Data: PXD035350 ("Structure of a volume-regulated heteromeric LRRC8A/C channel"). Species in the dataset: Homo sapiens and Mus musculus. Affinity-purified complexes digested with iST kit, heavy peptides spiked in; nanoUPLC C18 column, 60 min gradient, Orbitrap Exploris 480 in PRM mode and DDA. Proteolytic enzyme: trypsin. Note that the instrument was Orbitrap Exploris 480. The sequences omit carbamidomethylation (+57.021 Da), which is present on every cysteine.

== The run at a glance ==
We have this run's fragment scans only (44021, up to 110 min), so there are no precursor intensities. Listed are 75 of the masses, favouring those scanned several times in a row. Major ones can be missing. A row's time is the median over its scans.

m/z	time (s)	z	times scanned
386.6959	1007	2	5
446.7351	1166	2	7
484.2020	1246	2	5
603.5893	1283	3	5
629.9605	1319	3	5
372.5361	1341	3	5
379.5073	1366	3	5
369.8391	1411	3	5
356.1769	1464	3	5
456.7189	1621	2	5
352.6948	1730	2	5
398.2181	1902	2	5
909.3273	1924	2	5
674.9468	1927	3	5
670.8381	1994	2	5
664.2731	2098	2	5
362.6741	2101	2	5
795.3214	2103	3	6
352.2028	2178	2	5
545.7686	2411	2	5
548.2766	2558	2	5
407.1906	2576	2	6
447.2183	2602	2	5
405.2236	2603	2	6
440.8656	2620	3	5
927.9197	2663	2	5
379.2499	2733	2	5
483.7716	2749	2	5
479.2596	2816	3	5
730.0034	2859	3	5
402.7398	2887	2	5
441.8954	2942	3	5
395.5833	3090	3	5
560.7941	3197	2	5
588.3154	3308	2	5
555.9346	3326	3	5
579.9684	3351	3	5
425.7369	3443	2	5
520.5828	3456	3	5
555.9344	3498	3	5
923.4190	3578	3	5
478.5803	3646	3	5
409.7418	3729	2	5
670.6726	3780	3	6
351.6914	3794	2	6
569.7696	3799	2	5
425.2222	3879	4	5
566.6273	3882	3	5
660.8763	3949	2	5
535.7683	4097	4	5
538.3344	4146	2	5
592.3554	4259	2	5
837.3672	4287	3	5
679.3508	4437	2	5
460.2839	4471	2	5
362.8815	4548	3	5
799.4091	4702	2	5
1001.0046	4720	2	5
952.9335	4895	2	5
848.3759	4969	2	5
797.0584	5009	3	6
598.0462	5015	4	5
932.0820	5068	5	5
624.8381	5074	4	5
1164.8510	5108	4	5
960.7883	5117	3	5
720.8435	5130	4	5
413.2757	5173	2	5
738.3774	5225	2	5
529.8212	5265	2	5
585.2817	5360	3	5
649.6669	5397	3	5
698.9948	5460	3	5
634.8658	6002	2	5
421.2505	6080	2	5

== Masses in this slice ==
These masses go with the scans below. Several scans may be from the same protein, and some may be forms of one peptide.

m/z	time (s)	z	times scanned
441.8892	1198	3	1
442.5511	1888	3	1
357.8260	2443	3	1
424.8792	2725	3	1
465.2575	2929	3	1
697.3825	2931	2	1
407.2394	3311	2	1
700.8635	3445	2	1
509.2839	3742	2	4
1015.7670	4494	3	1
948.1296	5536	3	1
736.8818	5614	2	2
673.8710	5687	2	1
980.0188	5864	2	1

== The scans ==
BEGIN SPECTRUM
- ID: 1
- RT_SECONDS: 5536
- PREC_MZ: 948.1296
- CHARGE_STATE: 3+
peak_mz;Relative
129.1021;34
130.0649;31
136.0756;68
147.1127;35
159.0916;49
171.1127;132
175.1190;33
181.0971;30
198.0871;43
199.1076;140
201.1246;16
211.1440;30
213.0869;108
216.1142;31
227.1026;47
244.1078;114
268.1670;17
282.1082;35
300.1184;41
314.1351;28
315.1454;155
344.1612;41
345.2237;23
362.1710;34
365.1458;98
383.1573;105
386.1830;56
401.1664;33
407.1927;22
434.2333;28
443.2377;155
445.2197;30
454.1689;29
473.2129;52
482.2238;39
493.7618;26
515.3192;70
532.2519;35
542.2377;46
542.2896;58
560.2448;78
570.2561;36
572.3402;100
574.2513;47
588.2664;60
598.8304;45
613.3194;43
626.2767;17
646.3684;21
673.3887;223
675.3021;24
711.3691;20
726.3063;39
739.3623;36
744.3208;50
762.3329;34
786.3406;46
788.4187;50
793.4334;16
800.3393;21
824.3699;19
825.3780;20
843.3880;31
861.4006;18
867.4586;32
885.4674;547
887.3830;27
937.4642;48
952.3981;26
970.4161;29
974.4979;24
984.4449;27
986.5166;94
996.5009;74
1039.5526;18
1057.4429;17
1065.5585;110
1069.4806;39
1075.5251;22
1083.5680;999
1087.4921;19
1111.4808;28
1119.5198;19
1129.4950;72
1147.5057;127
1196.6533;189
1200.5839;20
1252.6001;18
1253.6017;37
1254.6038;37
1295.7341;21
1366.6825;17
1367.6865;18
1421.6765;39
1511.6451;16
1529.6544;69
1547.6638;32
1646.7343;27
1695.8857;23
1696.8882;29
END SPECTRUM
Assigned peaks: 129.1021 is y1-H2O, 136.0756 is imm(Y), 147.1127 is y1, 159.0916 is imm(W), 171.1127 is int(GI), 181.0971 is int(PT-H2O), 199.1076 is int(PT), 201.1246 is y4-NH3++, 211.1440 is int(LP), 213.0869 is int(PN(deam)), 216.1142 is a2, 227.1026 is int(PE), 244.1078 is b2, 282.1082 is int(PN(deam)S-H2O), 300.1184 is int(PN(deam)S), 314.1351 is int(SPE), 315.1454 is b3, 344.1612 is int(PTY-H2O), 362.1710 is int(PTY), 386.1830 is b4, 401.1664 is int(SSPE), 434.2333 is y9-H2O++, 443.2377 is y9++, 445.2197 is a5, 473.2129 is b5, 493.7618 is y10++, 515.3192 is y5, 532.2519 is a6, 542.2377 is b6-H2O, 542.2896 is y11++, 560.2448 is b6, 572.3402 is y6, 574.2513 is int(PTYPN(deam)), 588.2664 is int(PEPTY), 598.8304 is y12++, 613.3194 is int(PN(deam)STVL), 673.3887 is y7, 786.3406 is b8, 788.4187 is y8, 867.4586 is y9-H2O, 885.4674 is y9, 984.4449 is b10, 986.5166 is y10, 1065.5585 is y11-H2O, 1083.5680 is y11, 1129.4950 is b11-H2O, 1147.5057 is b11, 1196.6533 is y12, 1529.6544 is b15-H2O, 1547.6638 is b15, 1646.7343 is b16, 1695.8857 is y17, 1696.8882 is y17 iso1
Leading candidate: GWAASSPEPTYPN(deam)STVLPTPDTGPTGIK
Posterior probability: 0.95
Protein: Volume-regulated anion channel subunit LRRC8A (Lrrc8a, Q80WG5, Mus musculus)

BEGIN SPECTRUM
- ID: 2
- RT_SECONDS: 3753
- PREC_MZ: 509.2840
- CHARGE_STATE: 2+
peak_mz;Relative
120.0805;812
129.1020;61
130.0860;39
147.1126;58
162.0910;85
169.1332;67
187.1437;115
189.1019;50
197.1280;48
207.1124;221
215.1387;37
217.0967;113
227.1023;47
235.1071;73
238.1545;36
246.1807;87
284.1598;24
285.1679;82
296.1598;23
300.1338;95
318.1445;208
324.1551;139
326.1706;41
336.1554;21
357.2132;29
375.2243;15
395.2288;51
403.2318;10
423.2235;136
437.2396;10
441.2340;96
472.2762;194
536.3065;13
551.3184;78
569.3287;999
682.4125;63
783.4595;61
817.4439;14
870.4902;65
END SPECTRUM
Assigned peaks: 120.0805 is imm(F), 129.1020 is y1-H2O, 130.0860 is y1-NH3, 147.1126 is y1, 187.1437 is int(TL-CO), 197.1280 is int(TL-H2O), 207.1124 is a2, 215.1387 is int(TL), 217.0967 is b2-H2O, 227.1023 is int(PE), 235.1071 is b2, 246.1807 is y2, 285.1679 is y5++, 318.1445 is b3-H2O, 324.1551 is int(PPE), 326.1706 is int(PEV), 336.1554 is b3, 357.2132 is y3-H2O, 375.2243 is y3, 423.2235 is int(PPEV), 437.2396 is int(LPPE), 472.2762 is y4, 551.3184 is y5-H2O, 569.3287 is y5, 682.4125 is y6, 783.4595 is y7, 870.4902 is y8
Leading candidate: FSTLPPEVK
Posterior probability: 0.99
Protein: Volume-regulated anion channel subunit LRRC8A (Lrrc8a, Q80WG5, Mus musculus)

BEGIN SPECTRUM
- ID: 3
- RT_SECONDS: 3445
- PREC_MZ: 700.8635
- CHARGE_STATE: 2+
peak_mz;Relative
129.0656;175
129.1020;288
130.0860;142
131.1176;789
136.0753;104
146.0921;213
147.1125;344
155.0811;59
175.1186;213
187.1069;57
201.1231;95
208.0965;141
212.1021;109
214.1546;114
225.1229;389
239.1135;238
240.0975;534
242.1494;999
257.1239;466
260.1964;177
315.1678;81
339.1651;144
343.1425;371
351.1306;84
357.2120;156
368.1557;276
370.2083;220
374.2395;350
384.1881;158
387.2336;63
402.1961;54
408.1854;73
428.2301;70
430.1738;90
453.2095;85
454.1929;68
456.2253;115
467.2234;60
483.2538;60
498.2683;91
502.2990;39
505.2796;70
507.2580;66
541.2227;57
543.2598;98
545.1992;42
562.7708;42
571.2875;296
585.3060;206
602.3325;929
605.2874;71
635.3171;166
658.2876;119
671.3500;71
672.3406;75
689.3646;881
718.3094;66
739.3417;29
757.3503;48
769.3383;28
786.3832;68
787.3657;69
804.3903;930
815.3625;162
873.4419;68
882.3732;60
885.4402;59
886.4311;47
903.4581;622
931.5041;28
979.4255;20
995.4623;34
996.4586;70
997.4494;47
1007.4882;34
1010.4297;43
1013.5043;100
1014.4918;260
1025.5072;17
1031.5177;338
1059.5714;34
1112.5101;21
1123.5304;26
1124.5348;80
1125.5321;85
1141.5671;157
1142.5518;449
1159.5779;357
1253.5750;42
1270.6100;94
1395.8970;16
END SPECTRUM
Assigned peaks: 129.1020 is y1-H2O, 130.0860 is y1-NH3, 147.1125 is y1, 214.1546 is a2, 225.1229 is b2-NH3, 242.1494 is b2, 257.1239 is int(QQ), 260.1964 is y2, 343.1425 is int(PMN), 357.2120 is y3-NH3, 370.2083 is b3, 374.2395 is y3, 430.1738 is int(SPMN), 456.2253 is int(PMNL), 498.2683 is b4, 505.2796 is y4, 507.2580 is y9-H2O++, 571.2875 is y10-H2O++, 585.3060 is y5-NH3, 602.3325 is y5, 635.3171 is y11-H2O++, 671.3500 is y6-H2O, 672.3406 is y6-NH3, 689.3646 is y6, 786.3832 is y7-H2O, 787.3657 is y7-NH3, 804.3903 is y7, 885.4402 is y8-H2O, 886.4311 is y8-NH3, 903.4581 is y8, 1013.5043 is y9-H2O, 1014.4918 is y9-NH3, 1031.5177 is y9, 1141.5671 is y10-H2O, 1142.5518 is y10-NH3, 1159.5779 is y10, 1270.6100 is y11-NH3
Leading candidate: IQQQVDSPMNLK
Posterior probability: 0.99
Protein: Tetratricopeptide repeat protein 17 (TTC17, Q96AE7)

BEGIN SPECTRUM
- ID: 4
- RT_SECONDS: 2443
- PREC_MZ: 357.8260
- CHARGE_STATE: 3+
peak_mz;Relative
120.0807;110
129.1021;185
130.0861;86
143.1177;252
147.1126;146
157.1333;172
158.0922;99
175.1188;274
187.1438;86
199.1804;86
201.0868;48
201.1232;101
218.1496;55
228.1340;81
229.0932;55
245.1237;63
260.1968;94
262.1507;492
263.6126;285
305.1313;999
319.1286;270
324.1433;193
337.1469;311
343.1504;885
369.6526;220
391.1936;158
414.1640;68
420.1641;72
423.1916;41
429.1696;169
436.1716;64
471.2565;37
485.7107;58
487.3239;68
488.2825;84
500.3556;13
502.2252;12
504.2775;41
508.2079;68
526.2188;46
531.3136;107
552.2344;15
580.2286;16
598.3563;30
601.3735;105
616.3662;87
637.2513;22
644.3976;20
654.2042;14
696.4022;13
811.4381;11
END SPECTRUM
Assigned peaks: none made
Leading candidate: no confident match

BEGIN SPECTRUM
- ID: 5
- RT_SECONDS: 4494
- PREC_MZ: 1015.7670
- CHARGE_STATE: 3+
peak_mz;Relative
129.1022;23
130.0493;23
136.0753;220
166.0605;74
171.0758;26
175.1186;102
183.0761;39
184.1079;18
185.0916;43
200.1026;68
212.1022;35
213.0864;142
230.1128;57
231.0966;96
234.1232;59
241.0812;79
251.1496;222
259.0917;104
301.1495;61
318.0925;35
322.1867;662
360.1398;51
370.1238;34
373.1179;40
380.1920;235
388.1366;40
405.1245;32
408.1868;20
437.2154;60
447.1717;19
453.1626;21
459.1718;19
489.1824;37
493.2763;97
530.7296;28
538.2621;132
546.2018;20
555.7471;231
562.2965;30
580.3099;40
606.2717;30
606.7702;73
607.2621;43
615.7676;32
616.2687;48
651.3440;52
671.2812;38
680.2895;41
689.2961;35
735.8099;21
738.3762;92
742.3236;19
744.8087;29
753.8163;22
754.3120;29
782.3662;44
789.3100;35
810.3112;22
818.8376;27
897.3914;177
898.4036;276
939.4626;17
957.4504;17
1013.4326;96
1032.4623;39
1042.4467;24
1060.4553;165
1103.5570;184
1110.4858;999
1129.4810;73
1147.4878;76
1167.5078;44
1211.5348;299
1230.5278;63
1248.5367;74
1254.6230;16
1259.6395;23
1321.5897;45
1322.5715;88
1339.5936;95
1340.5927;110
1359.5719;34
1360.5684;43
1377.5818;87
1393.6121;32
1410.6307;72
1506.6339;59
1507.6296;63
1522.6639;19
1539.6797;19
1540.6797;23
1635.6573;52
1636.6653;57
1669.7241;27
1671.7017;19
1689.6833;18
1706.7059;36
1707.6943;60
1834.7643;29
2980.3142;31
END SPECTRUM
Assigned peaks: 136.0753 is imm(Y), 175.1186 is y1, 185.0916 is int(PD-CO), 200.1026 is int(AQ), 212.1022 is int(QT-H2O), 213.0864 is int(PD), 230.1128 is int(QT), 231.0966 is int(TE), 241.0812 is int(EE-H2O), 251.1496 is b2, 259.0917 is int(EE), 301.1495 is int(AQT), 318.0925 is int(SDD), 322.1867 is y2, 360.1398 is int(TEE), 370.1238 is int(EEE-H2O), 373.1179 is int(PDC), 380.1920 is b3, 388.1366 is int(EEE), 405.1245 is int(SSDD), 437.2154 is y3, 447.1717 is int(STEE), 459.1718 is int(EEEA), 489.1824 is int(TEEE), 493.2763 is b4, 530.7296 is b9++, 538.2621 is y4, 555.7471 is y9++, 562.2965 is b5-H2O, 580.3099 is b5, 606.2717 is y10++, 615.7676 is b11-H2O++, 616.2687 is b11-H2O++ iso1, 651.3440 is y5, 680.2895 is b12-H2O++, 689.2961 is b12++, 738.3762 is y6, 744.8087 is b13-H2O++, 753.8163 is b13++, 754.3120 is b13++ iso1, 782.3662 is b7, 897.3914 is b8, 898.4036 is y7, 1013.4326 is y8, 1032.4623 is a9, 1042.4467 is b9-H2O, 1060.4553 is b9, 1110.4858 is y9, 1129.4810 is b10-H2O, 1147.4878 is b10, 1211.5348 is y10, 1230.5278 is b11-H2O, 1248.5367 is b11, 1321.5897 is y11-H2O, 1322.5715 is y11-NH3, 1339.5936 is y11, 1340.5927 is y11 iso1, 1359.5719 is b12-H2O, 1360.5684 is b12-H2O iso1, 1377.5818 is b12, 1393.6121 is y12-NH3, 1410.6307 is y12, 1506.6339 is b13, 1507.6296 is b13 iso1, 1539.6797 is y13, 1540.6797 is y13 iso1, 1635.6573 is b14, 1636.6653 is b14 iso1, 1706.7059 is b15, 1834.7643 is b16
Leading candidate: IHELSSDDYSTEEEAQTPDCSITDFR
Posterior probability: 0.99
Protein: Tetratricopeptide repeat protein 17 (TTC17, Q96AE7)

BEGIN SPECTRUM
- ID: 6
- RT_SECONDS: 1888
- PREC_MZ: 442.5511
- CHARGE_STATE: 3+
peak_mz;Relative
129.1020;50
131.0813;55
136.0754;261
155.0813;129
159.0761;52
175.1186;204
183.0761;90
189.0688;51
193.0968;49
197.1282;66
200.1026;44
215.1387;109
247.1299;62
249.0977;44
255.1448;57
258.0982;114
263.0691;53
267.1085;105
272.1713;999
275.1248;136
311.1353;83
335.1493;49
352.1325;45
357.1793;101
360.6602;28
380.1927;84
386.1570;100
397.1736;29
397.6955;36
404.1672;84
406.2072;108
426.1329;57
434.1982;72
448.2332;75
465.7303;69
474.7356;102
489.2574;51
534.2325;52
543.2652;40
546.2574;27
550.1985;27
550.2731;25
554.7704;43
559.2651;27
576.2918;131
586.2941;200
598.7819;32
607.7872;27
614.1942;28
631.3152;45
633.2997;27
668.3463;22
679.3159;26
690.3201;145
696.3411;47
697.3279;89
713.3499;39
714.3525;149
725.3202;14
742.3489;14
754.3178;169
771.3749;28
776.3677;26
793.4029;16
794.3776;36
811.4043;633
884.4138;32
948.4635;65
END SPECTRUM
Assigned peaks: 175.1186 is y1, 183.0761 is b2-H2O, 311.1353 is b3-H2O, 335.1493 is y2, 357.1793 is y5++, 434.1982 is y7-NH3++, 448.2332 is y3, 554.7704 is y9-NH3++, 559.2651 is y4-NH3, 576.2918 is y4, 713.3499 is y5, 884.4138 is y7
Leading candidate: EAQLGNHQICR
Posterior probability: 0.99
Protein: Tetratricopeptide repeat protein 17 (TTC17, Q96AE7)
Likely also present: MGYM(ox)DPR (2+, m/z 443.18): 189.0688 is b2, 272.1713 is y2, 352.1325 is b3, 534.2325 is y4, 614.1942 is b5, 754.3178 is y6

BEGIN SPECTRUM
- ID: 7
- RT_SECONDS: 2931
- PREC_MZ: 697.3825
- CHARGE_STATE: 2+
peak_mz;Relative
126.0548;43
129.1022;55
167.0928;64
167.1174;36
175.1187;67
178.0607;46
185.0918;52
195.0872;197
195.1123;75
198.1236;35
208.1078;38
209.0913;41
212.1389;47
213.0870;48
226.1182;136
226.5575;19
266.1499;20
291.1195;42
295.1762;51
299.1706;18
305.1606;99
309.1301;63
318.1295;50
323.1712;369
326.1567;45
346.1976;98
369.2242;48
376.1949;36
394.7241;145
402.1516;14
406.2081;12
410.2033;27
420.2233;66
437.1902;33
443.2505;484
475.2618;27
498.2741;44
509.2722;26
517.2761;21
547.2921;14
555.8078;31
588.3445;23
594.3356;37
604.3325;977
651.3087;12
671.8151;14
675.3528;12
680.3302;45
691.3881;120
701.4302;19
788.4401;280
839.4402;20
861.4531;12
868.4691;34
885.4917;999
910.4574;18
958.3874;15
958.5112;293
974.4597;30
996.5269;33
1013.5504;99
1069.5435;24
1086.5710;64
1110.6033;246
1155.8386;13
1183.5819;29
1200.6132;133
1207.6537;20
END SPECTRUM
Assigned peaks: 167.1174 is int(PP-CO), 175.1187 is y1, 185.0918 is int(SP), 195.1123 is int(PP), 198.1236 is int(PQ-CO), 226.1182 is int(PQ), 266.1499 is b3-H2O, 323.1712 is int(PPQ), 346.1976 is y6++, 369.2242 is y3, 394.7241 is y7++, 410.2033 is int(SPPQ), 420.2233 is int(PPQP), 443.2505 is y8++, 509.2722 is b5, 517.2761 is int(PPQPP), 547.2921 is y10-NH3++, 555.8078 is y10++, 594.3356 is y5, 604.3325 is y11++, 691.3881 is y6, 788.4401 is y7, 868.4691 is y8-NH3, 885.4917 is y8, 996.5269 is y9-NH3, 1013.5504 is y9, 1110.6033 is y10, 1207.6537 is y11
Leading candidate: VSPPQPPPPQPPR
Posterior probability: 0.99
Protein: Isoform 5 of Splicing factor 1 (SF1, Q15637-5)
Likely also present: GHNQPCLLVGSGR (2+, m/z 697.85): 195.0872 is b2, 309.1301 is b3, 376.1949 is y4, 437.1902 is b4, 475.2618 is y5, 588.3445 is y6, 701.4302 is y7, 958.5112 is y9, 1086.5710 is y10, 1200.6132 is y11

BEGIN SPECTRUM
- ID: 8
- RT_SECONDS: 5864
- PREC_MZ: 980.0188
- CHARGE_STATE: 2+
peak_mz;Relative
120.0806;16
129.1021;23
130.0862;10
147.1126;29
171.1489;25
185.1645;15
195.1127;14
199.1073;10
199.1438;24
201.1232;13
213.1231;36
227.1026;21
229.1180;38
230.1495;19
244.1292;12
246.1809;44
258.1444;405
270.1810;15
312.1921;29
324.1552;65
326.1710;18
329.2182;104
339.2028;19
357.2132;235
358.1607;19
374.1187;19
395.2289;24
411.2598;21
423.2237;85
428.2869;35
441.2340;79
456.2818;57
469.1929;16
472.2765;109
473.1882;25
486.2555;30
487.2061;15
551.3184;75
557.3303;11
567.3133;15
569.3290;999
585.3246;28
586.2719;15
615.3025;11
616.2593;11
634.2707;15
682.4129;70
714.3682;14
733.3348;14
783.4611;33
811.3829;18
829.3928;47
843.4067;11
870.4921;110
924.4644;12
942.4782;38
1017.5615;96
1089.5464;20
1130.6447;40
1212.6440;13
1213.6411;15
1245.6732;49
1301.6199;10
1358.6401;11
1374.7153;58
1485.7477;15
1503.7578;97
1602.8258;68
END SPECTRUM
Relative to scan 2, the neutral mass is about 941.47 Da heavier. Shared peaks include scan 2's y1, y2, y4, y5, y6, y7 and y8.
Assigned peaks: 120.0806 is imm(F), 129.1021 is y1-H2O, 130.0862 is y1-NH3, 147.1126 is y1, 171.1489 is int(VV-CO), 195.1127 is int(PP), 199.1073 is int(PE-CO), 199.1438 is int(VV), 201.1232 is int(VE-CO), 227.1026 is int(PE), 229.1180 is int(VE), 230.1495 is a3, 246.1809 is y2, 258.1444 is b3, 270.1810 is int(GLV), 312.1921 is int(TLP), 324.1552 is int(PPE), 326.1710 is int(PEV), 329.2182 is a4, 339.2028 is b4-H2O, 357.2132 is b4, 358.1607 is int(VEE), 374.1187 is int(EED), 423.2237 is int(PPEV), 428.2869 is a5, 456.2818 is b5, 472.2765 is y4, 473.1882 is int(VEED), 487.2061 is int(EEDL), 551.3184 is y5-H2O, 557.3303 is a6, 567.3133 is b6-H2O, 569.3290 is y5, 585.3246 is b6, 682.4129 is y6, 714.3682 is b7, 783.4611 is y7, 811.3829 is b8-H2O, 829.3928 is b8, 870.4921 is y8, 924.4644 is b9-H2O, 942.4782 is b9, 1017.5615 is y9, 1089.5464 is b10, 1130.6447 is y10, 1245.6732 is y11, 1374.7153 is y12, 1485.7477 is y13-H2O, 1503.7578 is y13, 1602.8258 is y14
Leading candidate: SGLVVEEDLFSTLPPEVK
Posterior probability: 0.99
Protein: Volume-regulated anion channel subunit LRRC8A (Lrrc8a, Q80WG5, Mus musculus)

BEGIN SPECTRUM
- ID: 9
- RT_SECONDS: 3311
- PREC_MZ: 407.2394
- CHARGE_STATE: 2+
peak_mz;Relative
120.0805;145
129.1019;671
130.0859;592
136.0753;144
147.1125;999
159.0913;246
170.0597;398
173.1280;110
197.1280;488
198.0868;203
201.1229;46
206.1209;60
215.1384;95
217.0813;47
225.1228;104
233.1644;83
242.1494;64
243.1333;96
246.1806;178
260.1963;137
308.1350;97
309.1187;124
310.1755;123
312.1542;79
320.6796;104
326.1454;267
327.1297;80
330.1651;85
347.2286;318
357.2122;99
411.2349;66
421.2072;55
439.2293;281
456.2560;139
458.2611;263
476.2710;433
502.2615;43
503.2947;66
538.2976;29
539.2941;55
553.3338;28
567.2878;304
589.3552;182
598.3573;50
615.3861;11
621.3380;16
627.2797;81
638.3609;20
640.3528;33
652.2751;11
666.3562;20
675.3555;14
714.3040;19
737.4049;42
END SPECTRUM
Assigned peaks: 129.1019 is y1-H2O, 130.0859 is y1-NH3, 147.1125 is y1, 173.1280 is int(SL-CO), 197.1280 is a2, 201.1229 is int(SL), 215.1384 is int(LE-CO), 217.0813 is int(ES), 225.1228 is b2, 243.1333 is int(LE), 260.1963 is y2, 312.1542 is int(LES-H2O), 330.1651 is int(LES), 347.2286 is y3, 458.2611 is y4-H2O, 476.2710 is y4, 589.3552 is y5
Leading candidate: (pyro)-QLLESLK
Posterior probability: 0.99
Protein: CASP8-associated protein 2 (Casp8ap2, Q9WUF3, Mus musculus) (or a close relative)

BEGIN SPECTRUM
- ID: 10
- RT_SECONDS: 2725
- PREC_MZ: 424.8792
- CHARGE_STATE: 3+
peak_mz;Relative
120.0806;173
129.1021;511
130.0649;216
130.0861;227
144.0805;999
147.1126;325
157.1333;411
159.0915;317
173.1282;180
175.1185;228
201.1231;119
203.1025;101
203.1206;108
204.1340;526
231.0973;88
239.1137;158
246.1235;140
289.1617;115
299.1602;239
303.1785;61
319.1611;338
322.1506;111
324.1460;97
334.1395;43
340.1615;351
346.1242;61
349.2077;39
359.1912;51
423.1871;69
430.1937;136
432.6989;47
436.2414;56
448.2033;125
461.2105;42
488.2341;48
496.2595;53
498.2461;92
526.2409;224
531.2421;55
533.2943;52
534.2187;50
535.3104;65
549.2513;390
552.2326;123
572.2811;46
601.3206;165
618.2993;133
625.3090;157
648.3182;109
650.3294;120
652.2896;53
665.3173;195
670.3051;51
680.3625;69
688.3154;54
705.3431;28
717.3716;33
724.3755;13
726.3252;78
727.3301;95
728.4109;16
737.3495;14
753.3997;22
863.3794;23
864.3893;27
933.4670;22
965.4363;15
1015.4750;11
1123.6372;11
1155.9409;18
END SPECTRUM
Assigned peaks: 129.1021 is y1-H2O, 130.0861 is y1-NH3, 147.1126 is y1, 159.0915 is imm(W), 203.1025 is b2, 204.1340 is y2, 319.1611 is y3, 322.1506 is b3-H2O, 340.1615 is b3, 346.1242 is int(TED), 430.1937 is y4-H2O, 448.2033 is y4, 498.2461 is a4, 526.2409 is b4, 531.2421 is y5-H2O, 549.2513 is y5, 625.3090 is b5, 648.3182 is y6, 724.3755 is b6, 933.4670 is y8
Leading candidate: TTHWVVTEDGK
Posterior probability: 0.99
Protein: Tetratricopeptide repeat protein 17 (TTC17, Q96AE7)

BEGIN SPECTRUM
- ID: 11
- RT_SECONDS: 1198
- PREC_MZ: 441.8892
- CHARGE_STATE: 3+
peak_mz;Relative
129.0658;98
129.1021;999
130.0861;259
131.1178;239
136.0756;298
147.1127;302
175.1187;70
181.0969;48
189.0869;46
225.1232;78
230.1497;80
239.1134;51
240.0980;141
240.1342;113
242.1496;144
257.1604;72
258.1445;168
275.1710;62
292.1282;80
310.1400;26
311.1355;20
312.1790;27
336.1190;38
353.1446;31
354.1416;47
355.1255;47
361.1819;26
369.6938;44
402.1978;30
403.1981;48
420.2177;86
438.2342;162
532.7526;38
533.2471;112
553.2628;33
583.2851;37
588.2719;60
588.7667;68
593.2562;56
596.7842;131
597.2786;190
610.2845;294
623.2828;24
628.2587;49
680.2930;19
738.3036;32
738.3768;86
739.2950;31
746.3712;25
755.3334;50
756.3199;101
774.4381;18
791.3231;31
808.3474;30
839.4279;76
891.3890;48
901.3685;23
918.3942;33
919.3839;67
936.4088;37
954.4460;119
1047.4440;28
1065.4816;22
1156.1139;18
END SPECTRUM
Assigned peaks: 129.1021 is y1-H2O, 130.0861 is y1-NH3, 136.0756 is imm(Y), 147.1127 is y1, 225.1232 is b2-NH3, 230.1497 is int(TK), 242.1496 is b2, 257.1604 is y2-H2O, 258.1445 is y2-NH3, 275.1710 is y2, 292.1282 is int(YQ), 336.1190 is int(GDY), 361.1819 is y6-NH3++, 369.6938 is y6++, 402.1978 is int(DTKG), 420.2177 is y7++, 438.2342 is y3, 532.7526 is y9-H2O++, 533.2471 is y9-NH3++, 553.2628 is y4, 593.2562 is y5-NH3, 596.7842 is y10-H2O++, 597.2786 is y10-NH3++, 610.2845 is y5, 738.3768 is y6, 839.4279 is y7, 954.4460 is y8, 1065.4816 is y9-NH3
Leading candidate: IQQDTKGDYQK
Posterior probability: 0.99
Protein: Annexin A2 (ANXA2, P07355) (or a close relative)

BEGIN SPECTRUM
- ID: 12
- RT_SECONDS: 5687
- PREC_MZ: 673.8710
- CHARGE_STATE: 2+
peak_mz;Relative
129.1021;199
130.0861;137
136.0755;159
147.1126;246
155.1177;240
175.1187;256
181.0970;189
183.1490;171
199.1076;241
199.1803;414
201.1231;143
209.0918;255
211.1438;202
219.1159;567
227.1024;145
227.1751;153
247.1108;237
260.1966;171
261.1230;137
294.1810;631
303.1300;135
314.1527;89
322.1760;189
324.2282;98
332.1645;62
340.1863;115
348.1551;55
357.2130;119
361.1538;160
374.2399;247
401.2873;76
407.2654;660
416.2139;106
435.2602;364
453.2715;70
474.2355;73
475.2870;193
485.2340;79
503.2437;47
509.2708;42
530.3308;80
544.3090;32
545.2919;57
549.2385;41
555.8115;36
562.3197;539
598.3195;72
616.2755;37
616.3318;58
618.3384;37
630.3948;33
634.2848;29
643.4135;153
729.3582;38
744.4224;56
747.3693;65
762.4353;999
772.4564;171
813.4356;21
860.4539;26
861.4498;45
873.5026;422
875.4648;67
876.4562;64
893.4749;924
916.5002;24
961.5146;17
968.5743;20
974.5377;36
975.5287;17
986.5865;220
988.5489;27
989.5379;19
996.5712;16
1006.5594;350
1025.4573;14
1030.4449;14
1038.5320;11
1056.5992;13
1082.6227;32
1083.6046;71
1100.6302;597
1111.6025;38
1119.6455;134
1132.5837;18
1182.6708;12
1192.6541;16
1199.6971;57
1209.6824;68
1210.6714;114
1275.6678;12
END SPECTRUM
Assigned peaks: 175.1187 is y1, 219.1159 is a2, 247.1108 is b2, 361.1538 is b3, 401.2873 is y3, 474.2355 is b4, 530.3308 is y4, 643.4135 is y5, 772.4564 is y6, 873.5026 is y7, 968.5743 is y8-H2O, 986.5865 is y8, 1082.6227 is y9-H2O, 1083.6046 is y9-NH3, 1100.6302 is y9, 1182.6708 is y10-NH3, 1199.6971 is y10
Leading candidate: M(ox)VNLTELELIR
Posterior probability: 0.99
Protein: Volume-regulated anion channel subunit LRRC8A (Lrrc8a, Q80WG5, Mus musculus)
Likely also present: EPLLMSISTNLK (2+, m/z 673.37): 147.1126 is y1, 227.1024 is b2, 260.1966 is y2, 340.1863 is b3, 374.2399 is y3, 453.2715 is b4, 475.2870 is y4, 562.3197 is y5, 762.4353 is y7, 893.4749 is y8, 1006.5594 is y9, 1119.6455 is y10

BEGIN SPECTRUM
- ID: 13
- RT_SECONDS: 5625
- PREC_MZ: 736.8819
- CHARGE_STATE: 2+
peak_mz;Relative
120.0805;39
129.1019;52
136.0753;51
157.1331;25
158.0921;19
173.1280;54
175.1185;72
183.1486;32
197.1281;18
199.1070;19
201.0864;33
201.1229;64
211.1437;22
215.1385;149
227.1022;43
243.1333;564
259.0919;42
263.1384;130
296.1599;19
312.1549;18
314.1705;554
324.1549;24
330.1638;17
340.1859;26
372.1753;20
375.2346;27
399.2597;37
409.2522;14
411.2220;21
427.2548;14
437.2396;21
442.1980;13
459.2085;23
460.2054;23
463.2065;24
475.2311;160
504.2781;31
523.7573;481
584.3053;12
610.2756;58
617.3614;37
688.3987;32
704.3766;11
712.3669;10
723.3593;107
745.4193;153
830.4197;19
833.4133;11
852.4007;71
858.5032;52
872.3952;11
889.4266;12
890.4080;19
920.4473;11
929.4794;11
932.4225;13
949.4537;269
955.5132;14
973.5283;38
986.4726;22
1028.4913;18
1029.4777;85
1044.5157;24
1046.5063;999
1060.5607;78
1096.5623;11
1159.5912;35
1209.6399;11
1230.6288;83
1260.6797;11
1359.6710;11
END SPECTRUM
Assigned peaks: 120.0805 is imm(F), 158.0921 is y1-NH3, 175.1185 is y1, 183.1486 is int(LP-CO), 199.1070 is int(PE-CO), 201.0864 is int(EA), 211.1437 is int(LP), 215.1385 is a2, 227.1022 is int(PE), 243.1333 is b2, 296.1599 is b3-H2O, 314.1705 is b3, 324.1549 is int(PPE), 340.1859 is int(PEL), 399.2597 is a4, 411.2220 is int(EALP), 427.2548 is b4, 437.2396 is int(LPPE), 463.2065 is y3, 475.2311 is y7++, 523.7573 is y8++, 584.3053 is int(PPELF), 610.2756 is y4, 712.3669 is int(PPELFQ), 723.3593 is y5, 852.4007 is y6, 932.4225 is y7-NH3, 949.4537 is y7, 1028.4913 is y8-H2O, 1029.4777 is y8-NH3, 1046.5063 is y8, 1159.5912 is y9, 1230.6288 is y10, 1359.6710 is y11
Leading candidate: IEALPPELFQCR
Posterior probability: 0.99
Protein: Volume-regulated anion channel subunit LRRC8A (Lrrc8a, Q80WG5, Mus musculus)

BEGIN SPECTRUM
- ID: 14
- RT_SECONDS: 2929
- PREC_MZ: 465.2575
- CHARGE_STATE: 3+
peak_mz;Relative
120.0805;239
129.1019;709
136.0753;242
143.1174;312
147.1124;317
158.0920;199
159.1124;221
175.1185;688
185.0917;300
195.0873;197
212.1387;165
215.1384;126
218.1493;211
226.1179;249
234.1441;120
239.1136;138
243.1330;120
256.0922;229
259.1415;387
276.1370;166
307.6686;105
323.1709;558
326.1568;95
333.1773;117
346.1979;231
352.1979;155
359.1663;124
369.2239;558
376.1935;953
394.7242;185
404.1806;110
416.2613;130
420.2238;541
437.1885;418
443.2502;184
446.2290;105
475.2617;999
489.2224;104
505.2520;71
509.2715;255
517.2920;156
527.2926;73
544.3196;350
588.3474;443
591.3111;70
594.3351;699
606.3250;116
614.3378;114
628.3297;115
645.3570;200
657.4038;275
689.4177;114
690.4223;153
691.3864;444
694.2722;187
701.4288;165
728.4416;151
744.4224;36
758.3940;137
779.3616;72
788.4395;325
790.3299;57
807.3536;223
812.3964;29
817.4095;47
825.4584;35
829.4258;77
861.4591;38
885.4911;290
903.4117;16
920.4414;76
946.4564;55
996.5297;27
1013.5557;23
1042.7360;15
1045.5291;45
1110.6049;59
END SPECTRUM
The same neutral mass as scan 7, in a different charge state and at about the same time. The peaks in common include scan 7's y6, y6++, y7, y7++, y8, y8++, y9 and y10.
Assigned peaks: 158.0920 is y1-NH3, 159.1124 is a2, 175.1185 is y1, 323.1709 is int(PPQ), 346.1979 is y6++, 352.1979 is y3-NH3, 369.2239 is y3, 394.7242 is y7++, 420.2238 is int(PPQP), 443.2502 is y8++, 509.2715 is b5, 594.3351 is y5, 606.3250 is b6, 691.3864 is y6, 788.4395 is y7, 885.4911 is y8, 996.5297 is y9-NH3, 1013.5557 is y9, 1110.6049 is y10
Leading candidate: VSPPQPPPPQPPR
Posterior probability: 0.99
Protein: Isoform 5 of Splicing factor 1 (SF1, Q15637-5)
Likely also present: GHNQPCLLVGSGR (3+, m/z 465.57): 195.0873 is b2, 376.1935 is y4, 437.1885 is b4, 475.2617 is y5, 588.3474 is y6, 694.2722 is b6, 701.4288 is y7, 807.3536 is b7, 861.4591 is y8, 920.4414 is b8

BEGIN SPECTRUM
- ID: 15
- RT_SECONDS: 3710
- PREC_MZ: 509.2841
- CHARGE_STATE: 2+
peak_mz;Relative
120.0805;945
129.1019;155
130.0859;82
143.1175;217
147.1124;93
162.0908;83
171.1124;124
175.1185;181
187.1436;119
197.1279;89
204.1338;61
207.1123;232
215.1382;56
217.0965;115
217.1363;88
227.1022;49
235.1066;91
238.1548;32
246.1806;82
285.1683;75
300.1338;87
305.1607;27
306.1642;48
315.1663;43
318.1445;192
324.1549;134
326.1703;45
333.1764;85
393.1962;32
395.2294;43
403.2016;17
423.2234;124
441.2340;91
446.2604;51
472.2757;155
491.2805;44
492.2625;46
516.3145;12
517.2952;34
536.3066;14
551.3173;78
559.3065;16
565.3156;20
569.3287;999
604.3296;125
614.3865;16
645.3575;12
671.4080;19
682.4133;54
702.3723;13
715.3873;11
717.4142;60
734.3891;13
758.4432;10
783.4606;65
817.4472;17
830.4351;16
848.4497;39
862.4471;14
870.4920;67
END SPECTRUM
Same precursor as scan 2. The peaks in common include scan 2's y1, y2, y4, y5, y5++, y6, y7 and y8.
Assigned peaks: 120.0805 is imm(F), 129.1019 is y1-H2O, 130.0859 is y1-NH3, 147.1124 is y1, 187.1436 is int(TL-CO), 197.1279 is int(TL-H2O), 207.1123 is a2, 215.1382 is int(TL), 217.0965 is b2-H2O, 227.1022 is int(PE), 235.1066 is b2, 246.1806 is y2, 285.1683 is y5++, 318.1445 is b3-H2O, 324.1549 is int(PPE), 326.1703 is int(PEV), 423.2234 is int(PPEV), 472.2757 is y4, 551.3173 is y5-H2O, 569.3287 is y5, 682.4133 is y6, 783.4606 is y7, 870.4920 is y8
Leading candidate: FSTLPPEVK
Posterior probability: 0.99
Protein: Volume-regulated anion channel subunit LRRC8A (Lrrc8a, Q80WG5, Mus musculus)

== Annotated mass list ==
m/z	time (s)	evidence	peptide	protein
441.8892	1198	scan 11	IQQDTKGDYQK	ANXA2 (or a close relative)
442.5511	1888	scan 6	EAQLGNHQICR	TTC17
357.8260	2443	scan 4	unknown	-
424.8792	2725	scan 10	TTHWVVTEDGK	TTC17
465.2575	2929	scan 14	VSPPQPPPPQPPR	SF1
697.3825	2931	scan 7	VSPPQPPPPQPPR	SF1
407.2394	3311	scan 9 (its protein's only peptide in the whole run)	(pyro)-QLLESLK	Casp8ap2 (or a close relative) (rests on one peptide)
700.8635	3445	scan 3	IQQQVDSPMNLK	TTC17
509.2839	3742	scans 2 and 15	FSTLPPEVK	Lrrc8a
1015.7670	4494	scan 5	IHELSSDDYSTEEEAQTPDCSITDFR	TTC17
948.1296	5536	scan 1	GWAASSPEPTYPN(deam)STVLPTPDTGPTGIK	Lrrc8a
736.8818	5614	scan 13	IEALPPELFQCR	Lrrc8a
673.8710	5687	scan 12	M(ox)VNLTELELIR	Lrrc8a
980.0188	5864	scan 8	SGLVVEEDLFSTLPPEVK	Lrrc8a

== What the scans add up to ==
- Scans 1, 2, 8, 12, 13 and 15: 5 peptides of Volume-regulated anion channel subunit LRRC8A (Lrrc8a, Q80WG5, Mus musculus). These scans cover residues 71-98, 590-600, 720-731 and 782-799 of its 810 residues.
- Scans 3, 5, 6 and 10: 4 peptides of Tetratricopeptide repeat protein 17 (TTC17, Q96AE7). These scans cover residues 39-61, 403-413 and 533-558 of its 1141 residues.